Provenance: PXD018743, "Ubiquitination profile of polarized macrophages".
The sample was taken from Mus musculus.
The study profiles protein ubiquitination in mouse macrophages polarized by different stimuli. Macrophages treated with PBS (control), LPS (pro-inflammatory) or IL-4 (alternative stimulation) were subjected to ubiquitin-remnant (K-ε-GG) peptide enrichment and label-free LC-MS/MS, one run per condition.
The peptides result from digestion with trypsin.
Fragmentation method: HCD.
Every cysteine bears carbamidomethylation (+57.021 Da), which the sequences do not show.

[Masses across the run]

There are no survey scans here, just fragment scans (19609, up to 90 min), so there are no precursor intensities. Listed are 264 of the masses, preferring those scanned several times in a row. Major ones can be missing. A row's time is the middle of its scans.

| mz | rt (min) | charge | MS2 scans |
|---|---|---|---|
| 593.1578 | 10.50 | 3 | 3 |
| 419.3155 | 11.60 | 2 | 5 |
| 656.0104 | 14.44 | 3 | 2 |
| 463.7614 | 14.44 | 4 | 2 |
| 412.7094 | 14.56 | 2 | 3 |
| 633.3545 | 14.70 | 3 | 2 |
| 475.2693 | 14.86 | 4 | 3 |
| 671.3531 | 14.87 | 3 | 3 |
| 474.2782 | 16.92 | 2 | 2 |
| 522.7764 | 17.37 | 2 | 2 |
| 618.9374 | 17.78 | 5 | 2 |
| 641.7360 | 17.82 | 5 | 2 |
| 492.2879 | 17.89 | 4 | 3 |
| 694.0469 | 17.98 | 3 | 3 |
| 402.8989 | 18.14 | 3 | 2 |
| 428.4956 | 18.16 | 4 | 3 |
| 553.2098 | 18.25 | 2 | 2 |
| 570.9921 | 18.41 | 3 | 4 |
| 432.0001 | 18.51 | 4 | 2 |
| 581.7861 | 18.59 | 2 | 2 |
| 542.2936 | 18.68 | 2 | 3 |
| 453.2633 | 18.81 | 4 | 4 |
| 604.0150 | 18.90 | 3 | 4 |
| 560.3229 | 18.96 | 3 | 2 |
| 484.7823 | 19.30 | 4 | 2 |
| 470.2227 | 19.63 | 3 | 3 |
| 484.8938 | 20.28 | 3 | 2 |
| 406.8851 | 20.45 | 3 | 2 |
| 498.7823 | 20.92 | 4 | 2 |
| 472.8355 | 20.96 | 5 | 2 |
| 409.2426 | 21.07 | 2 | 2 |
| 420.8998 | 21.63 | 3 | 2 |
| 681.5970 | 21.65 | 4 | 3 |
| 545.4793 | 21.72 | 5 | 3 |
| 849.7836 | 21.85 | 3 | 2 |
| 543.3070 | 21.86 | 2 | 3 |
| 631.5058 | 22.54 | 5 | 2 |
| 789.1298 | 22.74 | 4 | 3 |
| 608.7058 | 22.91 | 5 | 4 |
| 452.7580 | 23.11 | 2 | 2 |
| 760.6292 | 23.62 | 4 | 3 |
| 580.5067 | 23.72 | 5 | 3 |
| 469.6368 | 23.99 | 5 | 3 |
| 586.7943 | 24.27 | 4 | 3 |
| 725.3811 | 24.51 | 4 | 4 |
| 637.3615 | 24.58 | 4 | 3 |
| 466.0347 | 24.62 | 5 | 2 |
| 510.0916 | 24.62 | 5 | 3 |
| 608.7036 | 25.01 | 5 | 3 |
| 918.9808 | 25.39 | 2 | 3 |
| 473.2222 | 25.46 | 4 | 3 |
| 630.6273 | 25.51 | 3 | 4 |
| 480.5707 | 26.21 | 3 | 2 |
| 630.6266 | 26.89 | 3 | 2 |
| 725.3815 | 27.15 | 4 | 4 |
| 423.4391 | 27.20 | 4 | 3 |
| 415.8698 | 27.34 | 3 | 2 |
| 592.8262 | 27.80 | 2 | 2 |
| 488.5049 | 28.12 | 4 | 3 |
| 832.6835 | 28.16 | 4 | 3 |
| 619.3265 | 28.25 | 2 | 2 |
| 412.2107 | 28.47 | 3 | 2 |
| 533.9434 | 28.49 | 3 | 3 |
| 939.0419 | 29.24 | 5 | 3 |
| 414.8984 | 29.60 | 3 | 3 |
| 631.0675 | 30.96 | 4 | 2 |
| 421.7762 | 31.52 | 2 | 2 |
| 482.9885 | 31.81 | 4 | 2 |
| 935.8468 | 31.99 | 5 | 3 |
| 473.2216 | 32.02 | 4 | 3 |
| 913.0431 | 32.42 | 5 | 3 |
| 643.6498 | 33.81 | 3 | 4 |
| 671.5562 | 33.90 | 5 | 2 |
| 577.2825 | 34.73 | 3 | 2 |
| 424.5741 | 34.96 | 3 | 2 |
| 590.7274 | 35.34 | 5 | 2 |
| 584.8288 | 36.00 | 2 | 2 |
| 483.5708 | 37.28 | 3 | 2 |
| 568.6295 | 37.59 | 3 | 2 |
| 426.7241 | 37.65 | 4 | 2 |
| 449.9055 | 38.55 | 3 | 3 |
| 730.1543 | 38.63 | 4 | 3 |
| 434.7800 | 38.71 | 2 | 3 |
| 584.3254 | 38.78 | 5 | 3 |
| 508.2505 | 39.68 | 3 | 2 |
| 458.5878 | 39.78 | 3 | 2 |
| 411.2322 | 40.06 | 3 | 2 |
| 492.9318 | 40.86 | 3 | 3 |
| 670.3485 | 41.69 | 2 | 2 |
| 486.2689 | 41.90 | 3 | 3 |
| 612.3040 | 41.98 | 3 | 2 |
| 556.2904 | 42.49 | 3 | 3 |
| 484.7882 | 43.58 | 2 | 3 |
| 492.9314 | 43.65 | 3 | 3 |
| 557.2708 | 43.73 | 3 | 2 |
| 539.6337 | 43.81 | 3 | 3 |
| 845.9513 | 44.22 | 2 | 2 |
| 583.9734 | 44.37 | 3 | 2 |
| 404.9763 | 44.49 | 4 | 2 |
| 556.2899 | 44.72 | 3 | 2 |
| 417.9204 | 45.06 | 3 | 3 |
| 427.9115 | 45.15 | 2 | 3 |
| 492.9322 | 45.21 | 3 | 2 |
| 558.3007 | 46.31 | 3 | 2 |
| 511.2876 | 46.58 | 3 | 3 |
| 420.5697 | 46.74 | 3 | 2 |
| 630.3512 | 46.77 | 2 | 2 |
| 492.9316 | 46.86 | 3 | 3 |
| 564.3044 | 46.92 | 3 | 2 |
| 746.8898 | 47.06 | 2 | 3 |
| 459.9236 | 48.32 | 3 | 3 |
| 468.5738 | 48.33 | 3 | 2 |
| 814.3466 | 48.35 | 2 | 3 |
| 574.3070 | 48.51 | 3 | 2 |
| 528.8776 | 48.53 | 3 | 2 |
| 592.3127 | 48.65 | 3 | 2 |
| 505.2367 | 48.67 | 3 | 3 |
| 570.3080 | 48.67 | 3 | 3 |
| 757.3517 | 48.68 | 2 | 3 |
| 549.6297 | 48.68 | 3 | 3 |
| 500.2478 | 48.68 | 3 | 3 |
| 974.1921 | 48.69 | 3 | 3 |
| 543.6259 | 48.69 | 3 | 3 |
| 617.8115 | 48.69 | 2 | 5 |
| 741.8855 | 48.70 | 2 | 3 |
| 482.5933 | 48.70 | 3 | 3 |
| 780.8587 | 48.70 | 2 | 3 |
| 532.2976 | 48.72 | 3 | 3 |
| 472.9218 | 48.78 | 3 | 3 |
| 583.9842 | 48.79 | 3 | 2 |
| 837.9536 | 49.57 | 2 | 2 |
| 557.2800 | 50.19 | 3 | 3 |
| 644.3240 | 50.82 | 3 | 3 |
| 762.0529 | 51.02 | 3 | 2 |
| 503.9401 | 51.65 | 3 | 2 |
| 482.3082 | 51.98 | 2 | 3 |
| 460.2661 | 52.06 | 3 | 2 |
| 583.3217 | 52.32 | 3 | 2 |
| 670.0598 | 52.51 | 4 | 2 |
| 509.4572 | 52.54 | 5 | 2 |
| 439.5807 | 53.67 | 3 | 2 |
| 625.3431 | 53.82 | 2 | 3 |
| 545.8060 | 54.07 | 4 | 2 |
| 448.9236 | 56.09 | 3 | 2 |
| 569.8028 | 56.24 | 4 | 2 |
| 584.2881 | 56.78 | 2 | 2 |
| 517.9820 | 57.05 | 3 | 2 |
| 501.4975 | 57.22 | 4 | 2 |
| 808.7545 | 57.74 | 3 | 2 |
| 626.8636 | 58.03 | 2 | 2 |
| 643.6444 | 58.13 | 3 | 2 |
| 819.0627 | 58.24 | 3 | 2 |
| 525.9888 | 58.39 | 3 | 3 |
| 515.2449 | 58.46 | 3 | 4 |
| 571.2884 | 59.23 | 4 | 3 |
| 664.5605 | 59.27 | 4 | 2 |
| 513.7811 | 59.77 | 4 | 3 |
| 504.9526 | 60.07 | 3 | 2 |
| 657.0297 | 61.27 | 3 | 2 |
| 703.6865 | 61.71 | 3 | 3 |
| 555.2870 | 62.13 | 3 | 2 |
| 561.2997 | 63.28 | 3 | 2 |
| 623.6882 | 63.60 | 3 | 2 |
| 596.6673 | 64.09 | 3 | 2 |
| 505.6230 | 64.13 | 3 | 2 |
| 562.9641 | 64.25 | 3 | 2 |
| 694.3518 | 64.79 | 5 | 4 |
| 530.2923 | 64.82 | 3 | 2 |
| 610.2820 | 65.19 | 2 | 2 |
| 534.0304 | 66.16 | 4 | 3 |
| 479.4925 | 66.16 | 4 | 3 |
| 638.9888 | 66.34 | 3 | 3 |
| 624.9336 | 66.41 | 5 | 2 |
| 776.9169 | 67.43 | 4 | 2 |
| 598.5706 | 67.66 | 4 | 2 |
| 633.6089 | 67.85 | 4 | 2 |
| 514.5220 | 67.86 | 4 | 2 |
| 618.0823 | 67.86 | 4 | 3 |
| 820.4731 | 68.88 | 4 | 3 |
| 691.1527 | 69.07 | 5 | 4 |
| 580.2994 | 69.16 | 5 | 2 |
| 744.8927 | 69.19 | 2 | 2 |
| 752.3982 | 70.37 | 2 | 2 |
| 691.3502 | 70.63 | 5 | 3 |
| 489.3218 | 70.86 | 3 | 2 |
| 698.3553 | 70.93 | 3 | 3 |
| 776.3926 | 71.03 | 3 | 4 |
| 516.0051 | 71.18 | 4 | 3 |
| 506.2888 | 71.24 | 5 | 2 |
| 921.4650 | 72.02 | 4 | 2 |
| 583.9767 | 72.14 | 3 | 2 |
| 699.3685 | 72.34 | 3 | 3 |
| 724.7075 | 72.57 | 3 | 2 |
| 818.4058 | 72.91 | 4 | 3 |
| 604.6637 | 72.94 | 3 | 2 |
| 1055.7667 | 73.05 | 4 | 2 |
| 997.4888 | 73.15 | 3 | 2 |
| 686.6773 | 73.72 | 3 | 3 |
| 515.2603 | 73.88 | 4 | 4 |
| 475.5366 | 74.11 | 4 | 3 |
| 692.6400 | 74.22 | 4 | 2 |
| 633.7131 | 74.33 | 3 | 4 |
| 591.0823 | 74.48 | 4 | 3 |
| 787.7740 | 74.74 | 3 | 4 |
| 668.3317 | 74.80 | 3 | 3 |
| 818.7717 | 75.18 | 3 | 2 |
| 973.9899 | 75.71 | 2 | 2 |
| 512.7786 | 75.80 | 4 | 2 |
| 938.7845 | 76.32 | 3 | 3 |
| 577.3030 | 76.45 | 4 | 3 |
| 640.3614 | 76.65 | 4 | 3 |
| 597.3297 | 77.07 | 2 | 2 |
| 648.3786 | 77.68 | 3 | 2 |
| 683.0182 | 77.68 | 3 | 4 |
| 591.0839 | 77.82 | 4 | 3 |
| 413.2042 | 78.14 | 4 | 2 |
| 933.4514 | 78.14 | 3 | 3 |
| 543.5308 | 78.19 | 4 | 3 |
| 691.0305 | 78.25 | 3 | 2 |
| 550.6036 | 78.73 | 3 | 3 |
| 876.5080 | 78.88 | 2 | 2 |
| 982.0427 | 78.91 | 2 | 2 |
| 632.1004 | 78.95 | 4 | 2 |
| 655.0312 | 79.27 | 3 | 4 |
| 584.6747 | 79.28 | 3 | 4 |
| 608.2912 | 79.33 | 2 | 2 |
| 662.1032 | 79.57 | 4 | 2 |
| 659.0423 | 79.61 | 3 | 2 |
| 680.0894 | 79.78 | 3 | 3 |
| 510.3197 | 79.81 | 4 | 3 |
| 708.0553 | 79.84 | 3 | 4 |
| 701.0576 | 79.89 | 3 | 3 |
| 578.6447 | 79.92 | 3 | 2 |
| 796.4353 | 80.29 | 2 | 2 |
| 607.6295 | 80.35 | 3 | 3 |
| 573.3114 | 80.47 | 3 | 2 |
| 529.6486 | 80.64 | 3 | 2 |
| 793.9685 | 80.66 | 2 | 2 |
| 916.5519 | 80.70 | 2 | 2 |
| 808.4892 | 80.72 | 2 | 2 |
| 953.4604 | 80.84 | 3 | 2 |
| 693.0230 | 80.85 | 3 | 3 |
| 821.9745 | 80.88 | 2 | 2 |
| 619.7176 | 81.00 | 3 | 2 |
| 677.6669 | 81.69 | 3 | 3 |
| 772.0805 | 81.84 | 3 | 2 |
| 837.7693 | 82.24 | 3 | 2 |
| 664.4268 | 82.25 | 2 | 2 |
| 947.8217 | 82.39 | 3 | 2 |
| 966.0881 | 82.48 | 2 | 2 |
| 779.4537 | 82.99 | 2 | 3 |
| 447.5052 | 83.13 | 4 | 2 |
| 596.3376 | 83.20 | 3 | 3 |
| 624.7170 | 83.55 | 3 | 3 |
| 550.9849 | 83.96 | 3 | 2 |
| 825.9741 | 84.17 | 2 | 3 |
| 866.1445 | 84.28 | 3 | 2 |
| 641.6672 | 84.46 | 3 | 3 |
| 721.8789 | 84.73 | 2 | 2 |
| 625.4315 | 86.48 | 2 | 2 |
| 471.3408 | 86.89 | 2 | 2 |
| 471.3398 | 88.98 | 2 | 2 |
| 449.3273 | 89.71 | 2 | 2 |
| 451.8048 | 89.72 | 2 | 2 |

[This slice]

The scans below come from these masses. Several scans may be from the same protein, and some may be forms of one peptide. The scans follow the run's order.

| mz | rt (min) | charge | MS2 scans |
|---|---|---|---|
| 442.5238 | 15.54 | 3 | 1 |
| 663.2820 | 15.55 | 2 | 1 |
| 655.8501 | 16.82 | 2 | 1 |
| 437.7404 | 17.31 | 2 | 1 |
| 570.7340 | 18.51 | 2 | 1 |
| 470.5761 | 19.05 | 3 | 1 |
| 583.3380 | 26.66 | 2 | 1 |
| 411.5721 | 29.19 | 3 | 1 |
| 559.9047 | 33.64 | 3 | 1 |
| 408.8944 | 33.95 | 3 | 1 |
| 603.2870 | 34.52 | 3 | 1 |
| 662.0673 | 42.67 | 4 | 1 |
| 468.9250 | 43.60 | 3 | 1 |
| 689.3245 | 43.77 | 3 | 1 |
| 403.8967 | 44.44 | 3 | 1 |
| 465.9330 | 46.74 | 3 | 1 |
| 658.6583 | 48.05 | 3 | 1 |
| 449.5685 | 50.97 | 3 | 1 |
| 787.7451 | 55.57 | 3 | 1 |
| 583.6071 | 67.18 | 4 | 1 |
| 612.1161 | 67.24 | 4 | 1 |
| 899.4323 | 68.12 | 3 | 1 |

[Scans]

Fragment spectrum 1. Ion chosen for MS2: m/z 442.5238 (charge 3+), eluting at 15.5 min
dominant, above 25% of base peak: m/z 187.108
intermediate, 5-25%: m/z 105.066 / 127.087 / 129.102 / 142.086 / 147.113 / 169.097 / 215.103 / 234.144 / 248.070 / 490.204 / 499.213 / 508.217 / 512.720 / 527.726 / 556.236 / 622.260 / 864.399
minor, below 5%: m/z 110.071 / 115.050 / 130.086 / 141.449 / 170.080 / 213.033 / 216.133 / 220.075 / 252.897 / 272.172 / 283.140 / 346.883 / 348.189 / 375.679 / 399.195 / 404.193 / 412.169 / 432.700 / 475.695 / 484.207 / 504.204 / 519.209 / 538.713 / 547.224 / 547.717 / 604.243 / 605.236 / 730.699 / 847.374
Assignments: 147.113 (y1), 234.144 (y2), 348.189 (y3), 508.217 (y4), 622.260 (y5), 864.399 (y6), 432.700 (y6(2+)), 512.720 (y7(2+)), 556.236 (y8(2+)), 215.103 (b2), 129.102 (y1-H2O), 130.086 (y1-NH3), 216.133 (y2-H2O), 490.204 (y4-H2O), 604.243 (y5-H2O), 605.236 (y5-NH3), 847.374 (y6-NH3), 504.204 (y7-NH3(2+)), 547.224 (y8-H2O(2+)), 547.717 (y8-NH3(2+)), 187.108 (a2), 220.075 (internal-SC-CO), 248.070 (internal-SC)
Best match: DVSCK(gg)NCNSK
Confidence: firm, 99%
Alternatives: n/a
Protein: Protein yippee-like 5 (Ypel5, P62700)

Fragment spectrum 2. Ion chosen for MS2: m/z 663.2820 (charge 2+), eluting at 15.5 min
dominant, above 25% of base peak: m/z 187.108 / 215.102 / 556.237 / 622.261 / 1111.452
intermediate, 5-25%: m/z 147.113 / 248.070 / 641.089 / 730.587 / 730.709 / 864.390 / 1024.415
Same neutral mass as scan 1, in a different charge state and at about the same time. Recurring here: scan 1's b2, y1, y5, y6 and y8(2+).
Assignments: 147.113 (y1), 622.261 (y5), 864.390 (y6), 1024.415 (y7), 1111.452 (y8), 556.237 (y8(2+)), 215.102 (b2), 187.108 (a2), 248.070 (internal-SC)
Best match: DVSCK(gg)NCNSK
Confidence: firm, 99%
Alternatives: n/a
Protein: Protein yippee-like 5 (Ypel5, P62700)

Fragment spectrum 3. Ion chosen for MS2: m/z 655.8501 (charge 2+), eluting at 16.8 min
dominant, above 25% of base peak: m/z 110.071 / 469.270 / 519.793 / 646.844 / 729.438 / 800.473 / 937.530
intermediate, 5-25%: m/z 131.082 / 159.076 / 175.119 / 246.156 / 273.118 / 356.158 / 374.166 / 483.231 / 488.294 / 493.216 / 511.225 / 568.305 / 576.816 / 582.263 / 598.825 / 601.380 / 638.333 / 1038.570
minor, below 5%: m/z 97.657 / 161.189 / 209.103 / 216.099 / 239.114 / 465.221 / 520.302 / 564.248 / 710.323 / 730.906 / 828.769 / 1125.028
Assignments: 175.119 (y1), 246.156 (y2), 488.294 (y3), 601.380 (y4), 729.438 (y5), 800.473 (y6), 937.530 (y7), 469.270 (y7(2+)), 1038.570 (y8), 519.793 (y8(2+)), 576.816 (y9(2+)), 159.076 (b2), 273.118 (b3), 374.166 (b4), 511.225 (b5), 582.263 (b6), 710.323 (b7), 568.305 (y9-NH3(2+)), 356.158 (b4-H2O), 493.216 (b5-H2O), 564.248 (b6-H2O), 131.082 (a2), 483.231 (a5), 646.844 (precursor-H2O(2+)), 209.103 (internal-HA), 216.099 (internal-NT), 239.114 (internal-TH), 110.071 (H immonium)
Best match: SANTHAQIK(gg)AR
Confidence: firm, 99%
Alternatives: n/a
Protein: Growth/differentiation factor 15 (Gdf15, Q9Z0J7)

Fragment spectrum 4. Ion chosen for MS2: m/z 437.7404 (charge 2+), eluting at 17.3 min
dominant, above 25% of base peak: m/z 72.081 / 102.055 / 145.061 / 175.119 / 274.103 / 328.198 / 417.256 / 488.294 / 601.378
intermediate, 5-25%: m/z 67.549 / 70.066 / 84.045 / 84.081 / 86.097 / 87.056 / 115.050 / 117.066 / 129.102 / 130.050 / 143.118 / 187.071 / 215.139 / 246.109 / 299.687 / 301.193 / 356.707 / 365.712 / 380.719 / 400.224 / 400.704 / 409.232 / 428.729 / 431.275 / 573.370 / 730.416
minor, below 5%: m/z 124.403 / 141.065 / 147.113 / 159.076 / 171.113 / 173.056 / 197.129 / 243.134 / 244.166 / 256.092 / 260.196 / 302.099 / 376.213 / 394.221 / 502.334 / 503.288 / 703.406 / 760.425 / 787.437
Assignments: 175.119 (y1), 417.256 (y2), 488.294 (y3), 601.378 (y4), 301.193 (y4(2+)), 730.416 (y5), 365.712 (y5(2+)), 787.437 (y6), 394.221 (y6(2+)), 145.061 (b2), 274.103 (b3), 400.224 (y2-NH3), 356.707 (y5-H2O(2+)), 256.092 (b3-H2O), 117.066 (a2), 246.109 (a3), 428.729 (precursor-H2O(2+)), 159.076 (internal-GE-CO), 187.071 (internal-GE), 215.139 (internal-EL-CO), 243.134 (internal-EL), 84.045 (E-H2O immonium), 86.097 (L/I immonium), 102.055 (E immonium)
Best match: SGELAK(gg)R
Confidence: firm, 99%
Alternatives: n/a
Protein: Flap endonuclease 1 (Fen1, P39749) (or a close relative)

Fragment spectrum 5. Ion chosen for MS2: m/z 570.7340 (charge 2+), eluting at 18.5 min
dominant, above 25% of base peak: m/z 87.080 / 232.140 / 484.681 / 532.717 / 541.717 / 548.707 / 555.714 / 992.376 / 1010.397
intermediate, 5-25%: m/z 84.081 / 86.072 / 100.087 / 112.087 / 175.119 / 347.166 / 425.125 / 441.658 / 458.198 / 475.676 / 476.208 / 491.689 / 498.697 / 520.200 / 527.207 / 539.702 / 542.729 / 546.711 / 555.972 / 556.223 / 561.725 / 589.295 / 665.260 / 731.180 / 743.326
Assignments: none made
Best match: no peptide assigned

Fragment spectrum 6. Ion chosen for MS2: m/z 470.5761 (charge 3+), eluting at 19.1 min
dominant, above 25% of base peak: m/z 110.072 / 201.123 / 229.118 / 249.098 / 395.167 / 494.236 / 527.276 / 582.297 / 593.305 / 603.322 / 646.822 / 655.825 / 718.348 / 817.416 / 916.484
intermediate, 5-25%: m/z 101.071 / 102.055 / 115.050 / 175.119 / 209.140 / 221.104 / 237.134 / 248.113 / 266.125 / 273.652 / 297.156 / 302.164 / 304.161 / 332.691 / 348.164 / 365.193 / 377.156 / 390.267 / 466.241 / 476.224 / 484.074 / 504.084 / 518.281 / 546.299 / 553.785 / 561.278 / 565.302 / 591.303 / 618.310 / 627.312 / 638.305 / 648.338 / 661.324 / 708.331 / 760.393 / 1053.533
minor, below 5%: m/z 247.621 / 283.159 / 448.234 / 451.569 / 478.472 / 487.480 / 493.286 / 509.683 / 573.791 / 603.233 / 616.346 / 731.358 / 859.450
Assignments: 175.119 (y1), 304.161 (y2), 546.299 (y3), 273.652 (y3(2+)), 603.322 (y4), 302.164 (y4(2+)), 718.348 (y5), 817.416 (y6), 916.484 (y7), 1053.533 (y8), 527.276 (y8(2+)), 591.303 (y9(2+)), 655.825 (y10(2+)), 229.118 (b2), 494.236 (b4), 247.621 (b4(2+)), 593.305 (b5), 297.156 (b5(2+)), 553.785 (b9(2+)), 618.310 (b10(2+)), 582.297 (y9-H2O(2+)), 646.822 (y10-H2O(2+)), 476.224 (b4-H2O), 201.123 (a2), 466.241 (a4), 209.140 (internal-HV-CO), 237.134 (internal-HV), 266.125 (internal-QH), 365.193 (internal-QHV), 377.156 (internal-EQH-H2O), 395.167 (internal-EQH), 101.071 (Q immonium), 102.055 (E immonium), 110.072 (H immonium)
Best match: VEQHVVDGK(gg)ER
Confidence: firm, 99%
Alternatives: n/a
Protein: RNA-splicing ligase RtcB homolog (Rtcb, Q99LF4)

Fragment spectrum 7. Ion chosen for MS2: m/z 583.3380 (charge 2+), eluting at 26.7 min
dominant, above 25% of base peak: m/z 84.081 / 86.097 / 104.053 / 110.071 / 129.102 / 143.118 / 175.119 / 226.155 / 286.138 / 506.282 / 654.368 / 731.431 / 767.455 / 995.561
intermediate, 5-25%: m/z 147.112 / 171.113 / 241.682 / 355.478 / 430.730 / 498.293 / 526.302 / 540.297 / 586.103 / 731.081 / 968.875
Assignments: 147.112 (y1), 526.302 (y3), 654.368 (y4), 767.455 (y5), 995.561 (y7), 498.293 (y7(2+)), 171.113 (b2), 286.138 (b3), 129.102 (y1-H2O), 143.118 (a2), 84.081 (K-NH3 immonium), 86.097 (L/I immonium), 110.071 (H immonium)
Best match: AVDLIQK(gg)HK
Confidence: firm, 99%
Alternatives: n/a
Protein: Flap endonuclease 1 (Fen1, P39749)

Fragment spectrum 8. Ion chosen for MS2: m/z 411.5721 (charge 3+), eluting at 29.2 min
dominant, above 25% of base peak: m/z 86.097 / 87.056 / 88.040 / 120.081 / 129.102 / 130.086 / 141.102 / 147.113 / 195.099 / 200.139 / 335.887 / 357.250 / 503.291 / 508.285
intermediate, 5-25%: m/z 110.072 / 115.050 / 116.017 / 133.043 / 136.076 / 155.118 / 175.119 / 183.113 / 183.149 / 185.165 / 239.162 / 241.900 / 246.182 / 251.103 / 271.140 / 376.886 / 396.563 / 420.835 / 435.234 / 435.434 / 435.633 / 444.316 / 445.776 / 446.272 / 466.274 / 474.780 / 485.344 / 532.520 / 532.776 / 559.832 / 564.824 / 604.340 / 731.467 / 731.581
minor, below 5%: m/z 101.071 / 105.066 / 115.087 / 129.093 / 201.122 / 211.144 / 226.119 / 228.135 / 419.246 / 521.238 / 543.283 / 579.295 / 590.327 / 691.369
Assignments: 147.113 (y1), 357.250 (y3), 485.344 (y4), 445.776 (y6(2+)), 503.291 (y7(2+)), 559.832 (y8(2+)), 228.135 (b2), 129.102 (y1-H2O), 130.086 (y1-NH3), 87.056 (a1), 200.139 (a2), 521.238 (internal-DYK(gg)), 86.097 (L/I immonium), 88.040 (D immonium), 136.076 (Y immonium)
Best match: NIDYK(gg)KPLK
Confidence: good, 95%
Alternatives: n/a
Protein: Probable E3 ubiquitin-protein ligase HERC4 (Herc4, Q6PAV2)

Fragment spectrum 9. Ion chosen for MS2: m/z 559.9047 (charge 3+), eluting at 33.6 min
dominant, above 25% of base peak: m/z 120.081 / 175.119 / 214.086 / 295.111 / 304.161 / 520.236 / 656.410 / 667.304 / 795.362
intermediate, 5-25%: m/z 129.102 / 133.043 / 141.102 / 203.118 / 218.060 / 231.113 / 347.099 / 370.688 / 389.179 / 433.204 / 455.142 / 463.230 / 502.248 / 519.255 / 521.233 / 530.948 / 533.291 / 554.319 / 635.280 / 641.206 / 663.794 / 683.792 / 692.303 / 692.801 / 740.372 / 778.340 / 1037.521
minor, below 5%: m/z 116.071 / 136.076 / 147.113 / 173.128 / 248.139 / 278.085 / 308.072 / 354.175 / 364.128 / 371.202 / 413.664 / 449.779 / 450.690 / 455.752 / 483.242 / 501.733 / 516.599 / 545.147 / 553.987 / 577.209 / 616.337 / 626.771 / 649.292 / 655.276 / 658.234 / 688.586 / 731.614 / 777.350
Assignments: 175.119 (y1), 304.161 (y2), 433.204 (y3), 520.236 (y4), 667.304 (y5), 795.362 (y6), 519.255 (y7(2+)), 692.303 (y10(2+)), 295.111 (b2), 455.142 (b3), 641.206 (b5), 649.292 (y5-H2O), 777.350 (y6-H2O), 778.340 (y6-NH3), 389.179 (y6-H2O(2+)), 683.792 (y10-NH3(2+)), 231.113 (b2-CH4SO), 577.209 (b5-CH4SO), 218.060 (internal-CG), 308.072 (internal-M(ox)C), 347.099 (internal-CGE), 371.202 (internal-K(gg)Q), 120.081 (F immonium), 133.043 (C(cam) immonium), 692.801 (y10(2+) 13C)
Best match: FM(ox)CGEK(gg)QFSEER
Confidence: firm, 99%
Alternatives: n/a
Protein: Flap endonuclease 1 (Fen1, P39749)

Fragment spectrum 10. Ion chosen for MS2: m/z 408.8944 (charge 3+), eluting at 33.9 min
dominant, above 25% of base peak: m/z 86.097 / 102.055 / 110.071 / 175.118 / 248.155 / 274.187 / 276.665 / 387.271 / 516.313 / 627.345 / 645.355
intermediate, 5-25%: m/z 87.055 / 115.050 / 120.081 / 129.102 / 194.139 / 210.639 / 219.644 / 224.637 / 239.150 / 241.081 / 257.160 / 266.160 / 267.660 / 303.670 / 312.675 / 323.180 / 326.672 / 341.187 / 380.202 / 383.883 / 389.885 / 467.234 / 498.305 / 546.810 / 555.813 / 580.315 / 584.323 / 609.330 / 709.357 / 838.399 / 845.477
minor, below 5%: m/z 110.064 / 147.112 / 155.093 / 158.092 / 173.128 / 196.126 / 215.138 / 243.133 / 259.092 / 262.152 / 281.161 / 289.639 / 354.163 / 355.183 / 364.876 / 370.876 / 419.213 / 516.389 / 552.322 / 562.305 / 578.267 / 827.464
Assignments: 175.118 (y1), 274.187 (y2), 387.271 (y3), 194.139 (y3(2+)), 516.313 (y4), 645.355 (y5), 323.180 (y5(2+)), 845.477 (y7), 380.202 (b2), 467.234 (b3), 580.315 (b4), 709.357 (b5), 355.183 (b5(2+)), 838.399 (b6), 158.092 (y1-NH3), 257.160 (y2-NH3), 498.305 (y4-H2O), 627.345 (y5-H2O), 827.464 (y7-H2O), 562.305 (b4-H2O), 552.322 (a4), 215.138 (internal-IE-CO), 241.081 (internal-EE-H2O), 243.133 (internal-IE), 259.092 (internal-EE), 86.097 (L/I immonium), 102.055 (E immonium), 110.071 (H immonium)
Best match: HK(gg)SIEEIVR
Confidence: firm, 99%
Alternatives: n/a
Protein: Flap endonuclease 1 (Fen1, P39749)

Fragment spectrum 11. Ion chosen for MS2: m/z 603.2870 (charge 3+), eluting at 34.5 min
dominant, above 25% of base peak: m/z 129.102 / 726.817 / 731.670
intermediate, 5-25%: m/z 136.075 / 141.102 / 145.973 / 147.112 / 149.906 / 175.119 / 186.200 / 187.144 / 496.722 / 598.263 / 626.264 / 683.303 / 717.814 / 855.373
Assignments: 175.119 (y1), 626.264 (y4), 855.373 (y6), 496.722 (y7(2+)), 683.303 (y10(2+)), 726.817 (y11(2+)), 717.814 (y11-H2O(2+)), 136.075 (Y immonium)
Best match: K(gg)ISPFEHQTYCQR
Confidence: firm, 98%
Alternatives: n/a
Protein: Mitogen-activated protein kinase 3 (Mapk3, Q63844) (or a close relative)

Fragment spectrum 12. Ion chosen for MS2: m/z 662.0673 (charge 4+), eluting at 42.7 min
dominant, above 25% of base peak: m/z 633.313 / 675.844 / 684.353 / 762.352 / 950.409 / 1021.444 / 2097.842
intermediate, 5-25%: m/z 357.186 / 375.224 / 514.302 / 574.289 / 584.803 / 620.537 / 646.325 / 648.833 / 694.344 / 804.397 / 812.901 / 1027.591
Assignments: 375.224 (y3), 633.313 (y5), 762.352 (y6), 950.409 (y8), 1021.444 (y9), 357.186 (b3), 584.803 (b9(2+)), 648.833 (b10(2+)), 684.353 (b11(2+)), 812.901 (b13(2+)), 675.844 (b11-NH3(2+)), 804.397 (b13-NH3(2+))
Best match: RAEAEK(gg)QLQQAQEAGMEEEVEK
Confidence: good, 90%
Alternatives: n/a
Protein: Flap endonuclease 1 (Fen1, P39749)

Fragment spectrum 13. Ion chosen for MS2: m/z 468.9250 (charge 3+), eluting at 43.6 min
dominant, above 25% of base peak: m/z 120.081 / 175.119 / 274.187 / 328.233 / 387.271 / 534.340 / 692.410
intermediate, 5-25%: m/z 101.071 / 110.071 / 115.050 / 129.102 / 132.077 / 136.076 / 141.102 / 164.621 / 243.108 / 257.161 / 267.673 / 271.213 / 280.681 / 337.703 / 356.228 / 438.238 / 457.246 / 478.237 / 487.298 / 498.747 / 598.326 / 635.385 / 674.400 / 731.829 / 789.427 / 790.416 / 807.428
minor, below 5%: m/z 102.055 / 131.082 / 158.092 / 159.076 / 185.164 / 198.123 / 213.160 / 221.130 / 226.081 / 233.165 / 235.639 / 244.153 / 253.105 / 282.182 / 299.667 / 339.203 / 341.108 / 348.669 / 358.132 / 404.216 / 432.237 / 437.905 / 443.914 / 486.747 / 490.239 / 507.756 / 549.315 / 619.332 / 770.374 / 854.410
Assignments: 175.119 (y1), 274.187 (y2), 387.271 (y3), 534.340 (y4), 267.673 (y4(2+)), 635.385 (y5), 692.410 (y6), 807.428 (y7), 404.216 (y7(2+)), 356.228 (b2), 235.639 (b3(2+)), 598.326 (b4), 299.667 (b4(2+)), 770.374 (b6), 158.092 (y1-NH3), 257.161 (y2-NH3), 674.400 (y6-H2O), 337.703 (y6-H2O(2+)), 789.427 (y7-H2O), 790.416 (y7-NH3), 339.203 (b2-NH3), 348.669 (b5-NH3(2+)), 854.410 (b7-NH3), 328.233 (a2), 131.082 (internal-GT-CO), 159.076 (internal-GT), 185.164 (internal-LV-CO), 213.160 (internal-LV), 243.108 (internal-NQ), 358.132 (internal-NQD), 101.071 (Q immonium), 120.081 (F immonium)
Best match: K(gg)INQDGTFLVR
Confidence: firm, 99%
Alternatives: n/a
Protein: Lymphocyte cytosolic protein 2 (Lcp2, Q60787)

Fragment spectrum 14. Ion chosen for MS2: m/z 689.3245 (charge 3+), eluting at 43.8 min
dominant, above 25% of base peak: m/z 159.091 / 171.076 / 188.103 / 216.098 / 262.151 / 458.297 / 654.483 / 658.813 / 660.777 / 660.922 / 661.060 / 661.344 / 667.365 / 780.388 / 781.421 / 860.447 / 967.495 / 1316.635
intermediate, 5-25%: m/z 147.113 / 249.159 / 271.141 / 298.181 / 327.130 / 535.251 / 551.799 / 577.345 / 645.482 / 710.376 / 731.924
Assignments: 147.113 (y1), 458.297 (y4), 298.181 (y5(2+)), 710.376 (y6), 781.421 (y7), 967.495 (y8), 1316.635 (y11), 658.813 (y11(2+)), 216.098 (b2), 577.345 (y5-H2O), 327.130 (b3-H2O), 188.103 (a2), 535.251 (internal-EYK(gg)), 159.091 (W immonium)
Best match: NTEYK(gg)GEYWADHPTIK
Confidence: firm, 99%
Alternatives: n/a
Protein: Probable E3 ubiquitin-protein ligase HERC4 (Herc4, Q6PAV2)

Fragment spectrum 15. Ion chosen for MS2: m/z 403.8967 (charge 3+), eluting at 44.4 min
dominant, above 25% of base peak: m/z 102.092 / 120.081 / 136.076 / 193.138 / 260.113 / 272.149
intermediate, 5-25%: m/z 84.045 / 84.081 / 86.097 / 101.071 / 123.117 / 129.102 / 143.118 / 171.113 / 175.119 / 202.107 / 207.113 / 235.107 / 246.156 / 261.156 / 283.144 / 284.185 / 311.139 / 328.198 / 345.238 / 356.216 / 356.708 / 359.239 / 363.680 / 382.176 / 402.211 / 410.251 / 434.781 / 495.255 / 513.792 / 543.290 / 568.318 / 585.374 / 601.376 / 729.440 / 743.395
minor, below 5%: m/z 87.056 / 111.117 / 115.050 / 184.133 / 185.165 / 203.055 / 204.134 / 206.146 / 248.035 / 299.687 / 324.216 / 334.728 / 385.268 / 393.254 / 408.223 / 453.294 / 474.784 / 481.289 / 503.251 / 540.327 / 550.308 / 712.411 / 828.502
Assignments: 175.119 (y1), 246.156 (y2), 359.239 (y3), 601.376 (y4), 729.440 (y5), 828.502 (y6), 311.139 (b2), 382.176 (b3), 712.411 (y5-NH3), 356.708 (y5-NH3(2+)), 283.144 (a2), 84.045 (Q-NH3 immonium), 86.097 (L/I immonium), 101.071 (Q immonium), 120.081 (F immonium), 136.076 (Y immonium)
Best match: FYAVQK(gg)LAR
Confidence: firm, 99%
Alternatives: n/a
Protein: MICOS complex subunit Mic60 (Immt, Q8CAQ8)
Further peaks fit a co-eluting peptide: RPVGASFSFGGK (3+), giving 204.134 (y2), 261.156 (y3), 408.223 (y4), 410.251 (b4), 481.289 (b5), 495.255 (y5), 568.318 (b6)

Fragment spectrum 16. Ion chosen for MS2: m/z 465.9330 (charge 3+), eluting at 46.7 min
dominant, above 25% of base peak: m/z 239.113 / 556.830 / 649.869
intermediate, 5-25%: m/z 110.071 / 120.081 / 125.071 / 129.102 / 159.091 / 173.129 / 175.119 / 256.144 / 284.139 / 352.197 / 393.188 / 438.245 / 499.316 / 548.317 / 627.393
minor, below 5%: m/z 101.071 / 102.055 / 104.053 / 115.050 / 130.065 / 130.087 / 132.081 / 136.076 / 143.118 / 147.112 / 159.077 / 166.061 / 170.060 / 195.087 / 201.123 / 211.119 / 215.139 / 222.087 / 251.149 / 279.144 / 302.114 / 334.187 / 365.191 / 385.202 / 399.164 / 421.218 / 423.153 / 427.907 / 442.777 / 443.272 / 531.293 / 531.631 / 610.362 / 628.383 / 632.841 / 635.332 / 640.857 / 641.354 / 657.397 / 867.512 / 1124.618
Assignments: 175.119 (y1), 627.393 (y4), 442.777 (y6(2+)), 499.316 (y7(2+)), 556.830 (y8(2+)), 649.869 (y9(2+)), 284.139 (b2), 399.164 (b3), 385.202 (b6(2+)), 610.362 (y4-NH3), 867.512 (y6-NH3), 548.317 (y8-NH3(2+)), 640.857 (y9-H2O(2+)), 641.354 (y9-NH3(2+)), 256.144 (a2), 215.139 (internal-IT), 302.114 (internal-WD), 159.091 (W immonium)
Best match: PWDITRPLK(gg)R
Confidence: firm, 99%
Alternatives: n/a
Protein: Growth/differentiation factor 15 (Gdf15, Q9Z0J7)

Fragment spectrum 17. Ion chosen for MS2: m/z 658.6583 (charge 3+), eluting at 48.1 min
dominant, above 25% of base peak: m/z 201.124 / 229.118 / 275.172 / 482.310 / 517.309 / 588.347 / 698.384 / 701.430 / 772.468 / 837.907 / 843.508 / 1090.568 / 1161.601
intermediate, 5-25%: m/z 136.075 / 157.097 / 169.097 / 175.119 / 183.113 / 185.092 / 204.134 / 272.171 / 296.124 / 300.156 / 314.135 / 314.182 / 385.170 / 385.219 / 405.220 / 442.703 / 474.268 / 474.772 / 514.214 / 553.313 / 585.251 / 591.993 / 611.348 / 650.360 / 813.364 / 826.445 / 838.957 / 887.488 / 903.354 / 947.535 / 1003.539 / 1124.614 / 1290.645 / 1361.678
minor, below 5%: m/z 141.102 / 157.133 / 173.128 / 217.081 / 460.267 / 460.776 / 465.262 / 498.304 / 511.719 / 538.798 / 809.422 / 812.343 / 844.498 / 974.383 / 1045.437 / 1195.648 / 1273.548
Assignments: 204.134 (y2), 275.172 (y3), 517.309 (y4), 588.347 (y5), 701.430 (y6), 772.468 (y7), 843.508 (y8), 1003.539 (y9), 1090.568 (y10), 1161.601 (y11), 1290.645 (y12), 1361.678 (y13), 837.907 (y16(2+)), 229.118 (b2), 300.156 (b3), 813.364 (b8), 1273.548 (b13), 201.124 (a2), 141.102 (internal-AP-CO), 157.097 (internal-PS-CO), 169.097 (internal-AP), 185.092 (internal-PS), 217.081 (internal-SE), 296.124 (internal-PSE-H2O), 314.135 (internal-PSE), 314.182 (internal-AK(gg)), 385.170 (internal-APSE), 385.219 (internal-AK(gg)A), 498.304 (internal-ALAK(gg)), 514.214 (internal-PSEAE), 585.251 (internal-PSEAEA)
Best match: LDAPSEAEASCAALAK(gg)AGK
Confidence: firm, 99%
Alternatives: n/a
Protein: Flap endonuclease 1 (Fen1, P39749)

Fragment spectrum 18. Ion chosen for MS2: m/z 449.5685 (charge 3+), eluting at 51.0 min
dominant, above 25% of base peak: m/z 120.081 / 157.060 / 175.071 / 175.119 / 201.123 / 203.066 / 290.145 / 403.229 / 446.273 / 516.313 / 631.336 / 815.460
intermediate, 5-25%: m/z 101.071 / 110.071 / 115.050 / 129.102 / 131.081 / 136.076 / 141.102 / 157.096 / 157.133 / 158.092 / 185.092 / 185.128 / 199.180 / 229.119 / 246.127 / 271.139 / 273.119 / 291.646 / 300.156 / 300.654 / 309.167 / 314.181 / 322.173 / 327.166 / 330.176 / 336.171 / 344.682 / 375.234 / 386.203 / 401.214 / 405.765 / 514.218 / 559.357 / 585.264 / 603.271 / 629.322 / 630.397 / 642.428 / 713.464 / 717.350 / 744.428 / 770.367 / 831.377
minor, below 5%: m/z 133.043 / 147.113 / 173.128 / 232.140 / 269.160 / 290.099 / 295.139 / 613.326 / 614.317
Assignments: 175.119 (y1), 290.145 (y2), 403.229 (y3), 516.313 (y4), 631.336 (y5), 744.428 (y6), 815.460 (y7), 203.066 (b2), 290.099 (b3), 603.271 (b5), 831.377 (b7), 158.092 (y1-NH3), 273.119 (y2-NH3), 386.203 (y3-NH3), 613.326 (y5-H2O), 614.317 (y5-NH3), 585.264 (b5-H2O), 175.071 (a2), 157.133 (internal-AL-CO), 185.128 (internal-AL), 201.123 (internal-LD-CO), 229.119 (internal-LD), 300.156 (internal-ALD), 314.181 (internal-K(gg)A), 330.176 (internal-SK(gg)), 401.214 (internal-SK(gg)A)
Best match: SDSK(gg)ALDLLDR
Confidence: firm, 99%
Alternatives: n/a
Protein: Mitogen-activated protein kinase 3 (Mapk3, Q63844)

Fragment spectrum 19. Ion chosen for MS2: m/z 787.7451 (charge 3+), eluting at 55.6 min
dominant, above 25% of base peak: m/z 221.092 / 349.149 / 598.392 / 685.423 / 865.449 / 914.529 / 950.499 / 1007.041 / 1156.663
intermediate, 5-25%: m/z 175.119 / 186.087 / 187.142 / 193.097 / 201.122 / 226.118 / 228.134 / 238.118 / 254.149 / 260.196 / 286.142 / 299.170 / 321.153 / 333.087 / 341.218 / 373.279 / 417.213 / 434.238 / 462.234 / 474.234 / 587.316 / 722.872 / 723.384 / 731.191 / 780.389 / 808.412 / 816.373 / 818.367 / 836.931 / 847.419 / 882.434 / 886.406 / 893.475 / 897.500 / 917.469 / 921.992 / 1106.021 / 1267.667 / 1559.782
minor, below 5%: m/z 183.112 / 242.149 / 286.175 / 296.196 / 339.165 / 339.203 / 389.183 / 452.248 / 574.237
Assignments: 260.196 (y2), 373.279 (y3), 187.142 (y3(2+)), 598.392 (y5), 685.423 (y6), 914.529 (y8), 1156.663 (y9), 722.872 (y11(2+)), 1559.782 (y12), 780.389 (y12(2+)), 836.931 (y13(2+)), 865.449 (y14(2+)), 921.992 (y15(2+)), 950.499 (y16(2+)), 1007.041 (y17(2+)), 221.092 (b2), 349.149 (b3), 462.234 (b4), 917.469 (b9), 897.500 (y8-NH3), 193.097 (a2), 321.153 (a3), 434.238 (a4), 186.087 (internal-GQ), 226.118 (internal-PQ), 228.134 (internal-GLG), 242.149 (internal-QL), 299.170 (internal-GQL), 339.203 (internal-PQL), 341.218 (internal-LGLG)
Best match: YGQLGLGIDCQK(gg)QTSPQLIK
Confidence: firm, 99%
Alternatives: n/a
Protein: Probable E3 ubiquitin-protein ligase HERC4 (Herc4, Q6PAV2)

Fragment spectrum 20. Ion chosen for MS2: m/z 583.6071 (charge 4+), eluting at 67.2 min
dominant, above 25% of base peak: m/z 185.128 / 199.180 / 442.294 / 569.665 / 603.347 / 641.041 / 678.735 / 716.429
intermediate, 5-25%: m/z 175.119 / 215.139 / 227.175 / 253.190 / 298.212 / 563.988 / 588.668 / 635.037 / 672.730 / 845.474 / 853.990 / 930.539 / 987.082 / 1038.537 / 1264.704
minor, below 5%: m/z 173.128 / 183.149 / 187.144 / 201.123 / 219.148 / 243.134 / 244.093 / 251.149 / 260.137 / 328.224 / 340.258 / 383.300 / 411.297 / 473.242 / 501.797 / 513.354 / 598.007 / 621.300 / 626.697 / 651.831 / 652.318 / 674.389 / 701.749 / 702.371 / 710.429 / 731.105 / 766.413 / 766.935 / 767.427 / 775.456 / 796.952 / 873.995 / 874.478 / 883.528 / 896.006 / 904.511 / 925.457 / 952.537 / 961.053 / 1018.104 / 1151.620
Assignments: 175.119 (y1), 513.354 (y4), 442.294 (y7(2+)), 853.990 (y14(2+)), 569.665 (y14(3+)), 904.511 (y15(2+)), 603.347 (y15(3+)), 961.053 (y16(2+)), 641.041 (y16(3+)), 678.735 (y17(3+)), 716.429 (y18(3+)), 185.128 (b2), 298.212 (b3), 411.297 (b4), 1264.704 (y10-NH3), 796.952 (y13-NH3(2+)), 845.474 (y14-NH3(2+)), 896.006 (y15-NH3(2+)), 952.537 (y16-NH3(2+)), 383.300 (a4), 187.144 (internal-LT-CO), 199.180 (internal-LL-CO), 215.139 (internal-LT), 227.175 (internal-LL), 328.224 (internal-LLT), 340.258 (internal-LLL)
Best match: ALLLLTPTARPWDITRPLKR
Confidence: good, 90%
Alternatives: n/a
Protein: Growth/differentiation factor 15 (Gdf15, Q9Z0J7)

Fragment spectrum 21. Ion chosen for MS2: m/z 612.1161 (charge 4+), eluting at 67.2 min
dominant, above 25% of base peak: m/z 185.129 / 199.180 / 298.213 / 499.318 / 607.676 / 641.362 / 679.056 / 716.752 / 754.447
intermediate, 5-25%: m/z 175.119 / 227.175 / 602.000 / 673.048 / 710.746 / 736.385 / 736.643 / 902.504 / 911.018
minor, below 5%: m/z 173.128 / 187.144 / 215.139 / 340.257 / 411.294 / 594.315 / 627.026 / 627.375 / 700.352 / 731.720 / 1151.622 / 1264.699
Compared with scan 20, the neutral mass is about 114.04 Da heavier. Shared peaks include that scan's b2, b3, b4 and y1. Shifted by that mass, divided by the ion's charge: scan 20's y7(2+) to 499.318, y14(2+) to 911.018, y14(3+) to 607.676, y15(3+) to 641.362, y16(3+) to 679.056.
Assignments: 175.119 (y1), 499.318 (y7(2+)), 911.018 (y14(2+)), 607.676 (y14(3+)), 641.362 (y15(3+)), 679.056 (y16(3+)), 716.752 (y17(3+)), 754.447 (y18(3+)), 185.129 (b2), 298.213 (b3), 411.294 (b4), 902.504 (y14-NH3(2+)), 187.144 (internal-LT-CO), 199.180 (internal-LL-CO), 215.139 (internal-LT), 227.175 (internal-LL), 340.257 (internal-LLL)
Best match: ALLLLTPTARPWDITRPLK(gg)R
Confidence: good, 90%
Alternatives: n/a
Protein: Growth/differentiation factor 15 (Gdf15, Q9Z0J7)

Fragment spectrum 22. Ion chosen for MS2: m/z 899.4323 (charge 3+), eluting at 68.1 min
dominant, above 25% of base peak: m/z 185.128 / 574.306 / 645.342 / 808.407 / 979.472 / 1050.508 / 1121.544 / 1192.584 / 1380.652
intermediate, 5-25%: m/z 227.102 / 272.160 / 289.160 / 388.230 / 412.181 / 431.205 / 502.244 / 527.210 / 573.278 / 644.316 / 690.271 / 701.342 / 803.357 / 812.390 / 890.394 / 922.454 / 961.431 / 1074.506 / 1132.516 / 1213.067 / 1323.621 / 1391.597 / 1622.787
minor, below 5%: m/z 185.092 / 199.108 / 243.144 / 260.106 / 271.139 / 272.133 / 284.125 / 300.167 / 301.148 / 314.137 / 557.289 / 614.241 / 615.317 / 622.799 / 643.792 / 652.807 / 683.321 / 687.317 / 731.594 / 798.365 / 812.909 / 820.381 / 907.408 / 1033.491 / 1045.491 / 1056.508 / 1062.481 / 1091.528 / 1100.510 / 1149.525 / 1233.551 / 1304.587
Assignments: 289.160 (y2), 388.230 (y3), 574.306 (y4), 645.342 (y5), 808.407 (y6), 922.454 (y7), 979.472 (y8), 1050.508 (y9), 1121.544 (y10), 1192.584 (y11), 1323.621 (y12), 1380.652 (y13), 1622.787 (y14), 1213.067 (y21(2+)), 185.128 (b2), 272.160 (b3), 798.365 (b8), 961.431 (b9), 1074.506 (b10), 272.133 (y2-NH3), 557.289 (y4-NH3), 1033.491 (y9-NH3), 1056.508 (b10-H2O), 185.092 (internal-SP), 199.108 (internal-PE-CO), 227.102 (internal-PE), 260.106 (internal-GMA), 271.139 (internal-AAAG), 284.125 (internal-PEG), 300.167 (internal-K(gg)G), 314.137 (internal-SPE), 412.181 (internal-PEGQ), 431.205 (internal-K(gg)GM), 502.244 (internal-K(gg)GMA), 527.210 (internal-PEGQD), 690.271 (internal-PEGQDY)
Best match: IASPEGQDYLK(gg)GMAAAGNYAWVNR
Confidence: firm, 99%
Alternatives: n/a
Protein: RNA-splicing ligase RtcB homolog (Rtcb, Q99LF4)

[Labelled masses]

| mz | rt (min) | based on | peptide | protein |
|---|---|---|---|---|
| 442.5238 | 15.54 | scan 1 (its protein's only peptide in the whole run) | DVSCK(gg)NCNSK | Ypel5 (rests on one peptide) |
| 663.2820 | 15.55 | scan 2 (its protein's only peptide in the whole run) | DVSCK(gg)NCNSK | Ypel5 (rests on one peptide) |
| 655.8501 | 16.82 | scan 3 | SANTHAQIK(gg)AR | Gdf15 |
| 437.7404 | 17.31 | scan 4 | SGELAK(gg)R | Fen1 (or a close relative) |
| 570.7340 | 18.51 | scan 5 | unlabelled | - |
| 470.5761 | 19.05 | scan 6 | VEQHVVDGK(gg)ER | Rtcb |
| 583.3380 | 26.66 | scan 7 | AVDLIQK(gg)HK | Fen1 |
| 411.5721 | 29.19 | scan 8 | NIDYK(gg)KPLK | Herc4 |
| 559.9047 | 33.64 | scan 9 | FM(ox)CGEK(gg)QFSEER | Fen1 |
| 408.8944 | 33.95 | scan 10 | HK(gg)SIEEIVR | Fen1 |
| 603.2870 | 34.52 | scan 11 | K(gg)ISPFEHQTYCQR | Mapk3 (or a close relative) |
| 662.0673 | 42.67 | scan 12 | RAEAEK(gg)QLQQAQEAGMEEEVEK | Fen1 |
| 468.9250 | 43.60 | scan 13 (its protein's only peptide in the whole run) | K(gg)INQDGTFLVR | Lcp2 (rests on one peptide) |
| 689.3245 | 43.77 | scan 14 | NTEYK(gg)GEYWADHPTIK | Herc4 |
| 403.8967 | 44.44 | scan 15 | FYAVQK(gg)LAR | Immt |
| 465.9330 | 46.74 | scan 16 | PWDITRPLK(gg)R | Gdf15 |
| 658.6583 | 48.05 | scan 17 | LDAPSEAEASCAALAK(gg)AGK | Fen1 |
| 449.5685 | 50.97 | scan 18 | SDSK(gg)ALDLLDR | Mapk3 |
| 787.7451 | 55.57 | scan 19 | YGQLGLGIDCQK(gg)QTSPQLIK | Herc4 |
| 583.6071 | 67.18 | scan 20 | ALLLLTPTARPWDITRPLKR | Gdf15 |
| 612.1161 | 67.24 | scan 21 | ALLLLTPTARPWDITRPLK(gg)R | Gdf15 |
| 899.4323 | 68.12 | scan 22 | IASPEGQDYLK(gg)GMAAAGNYAWVNR | Rtcb |

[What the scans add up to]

- Scans 3, 16, 20 and 21: 3 peptides of Growth/differentiation factor 15 (Gdf15, Q9Z0J7). These scans cover residues 124-143 and 245-255 of its 303 residues.
- Scans 4, 7, 9, 10, 12 and 17: 6 peptides of Flap endonuclease 1 (Fen1, P39749). These scans cover residues 92-98, 102-123, 151-169, 244-259 and 307-318 of its 378 residues. 1 of the peptides could also come from a close relative.
- Scans 6 and 22: 2 peptides of RNA-splicing ligase RtcB homolog (Rtcb, Q99LF4). These scans cover residues 298-321 and 358-368 of its 505 residues.
- Scans 8, 14 and 19: 3 peptides of Probable E3 ubiquitin-protein ligase HERC4 (Herc4, Q6PAV2). These scans cover residues 166-185, 731-739 and 955-970 of its 1057 residues.
- Scans 11 and 18: 2 peptides of Mitogen-activated protein kinase 3 (Mapk3, Q63844). These scans cover residues 73-85 and 300-310 of its 380 residues. 1 of the peptides could also come from a close relative.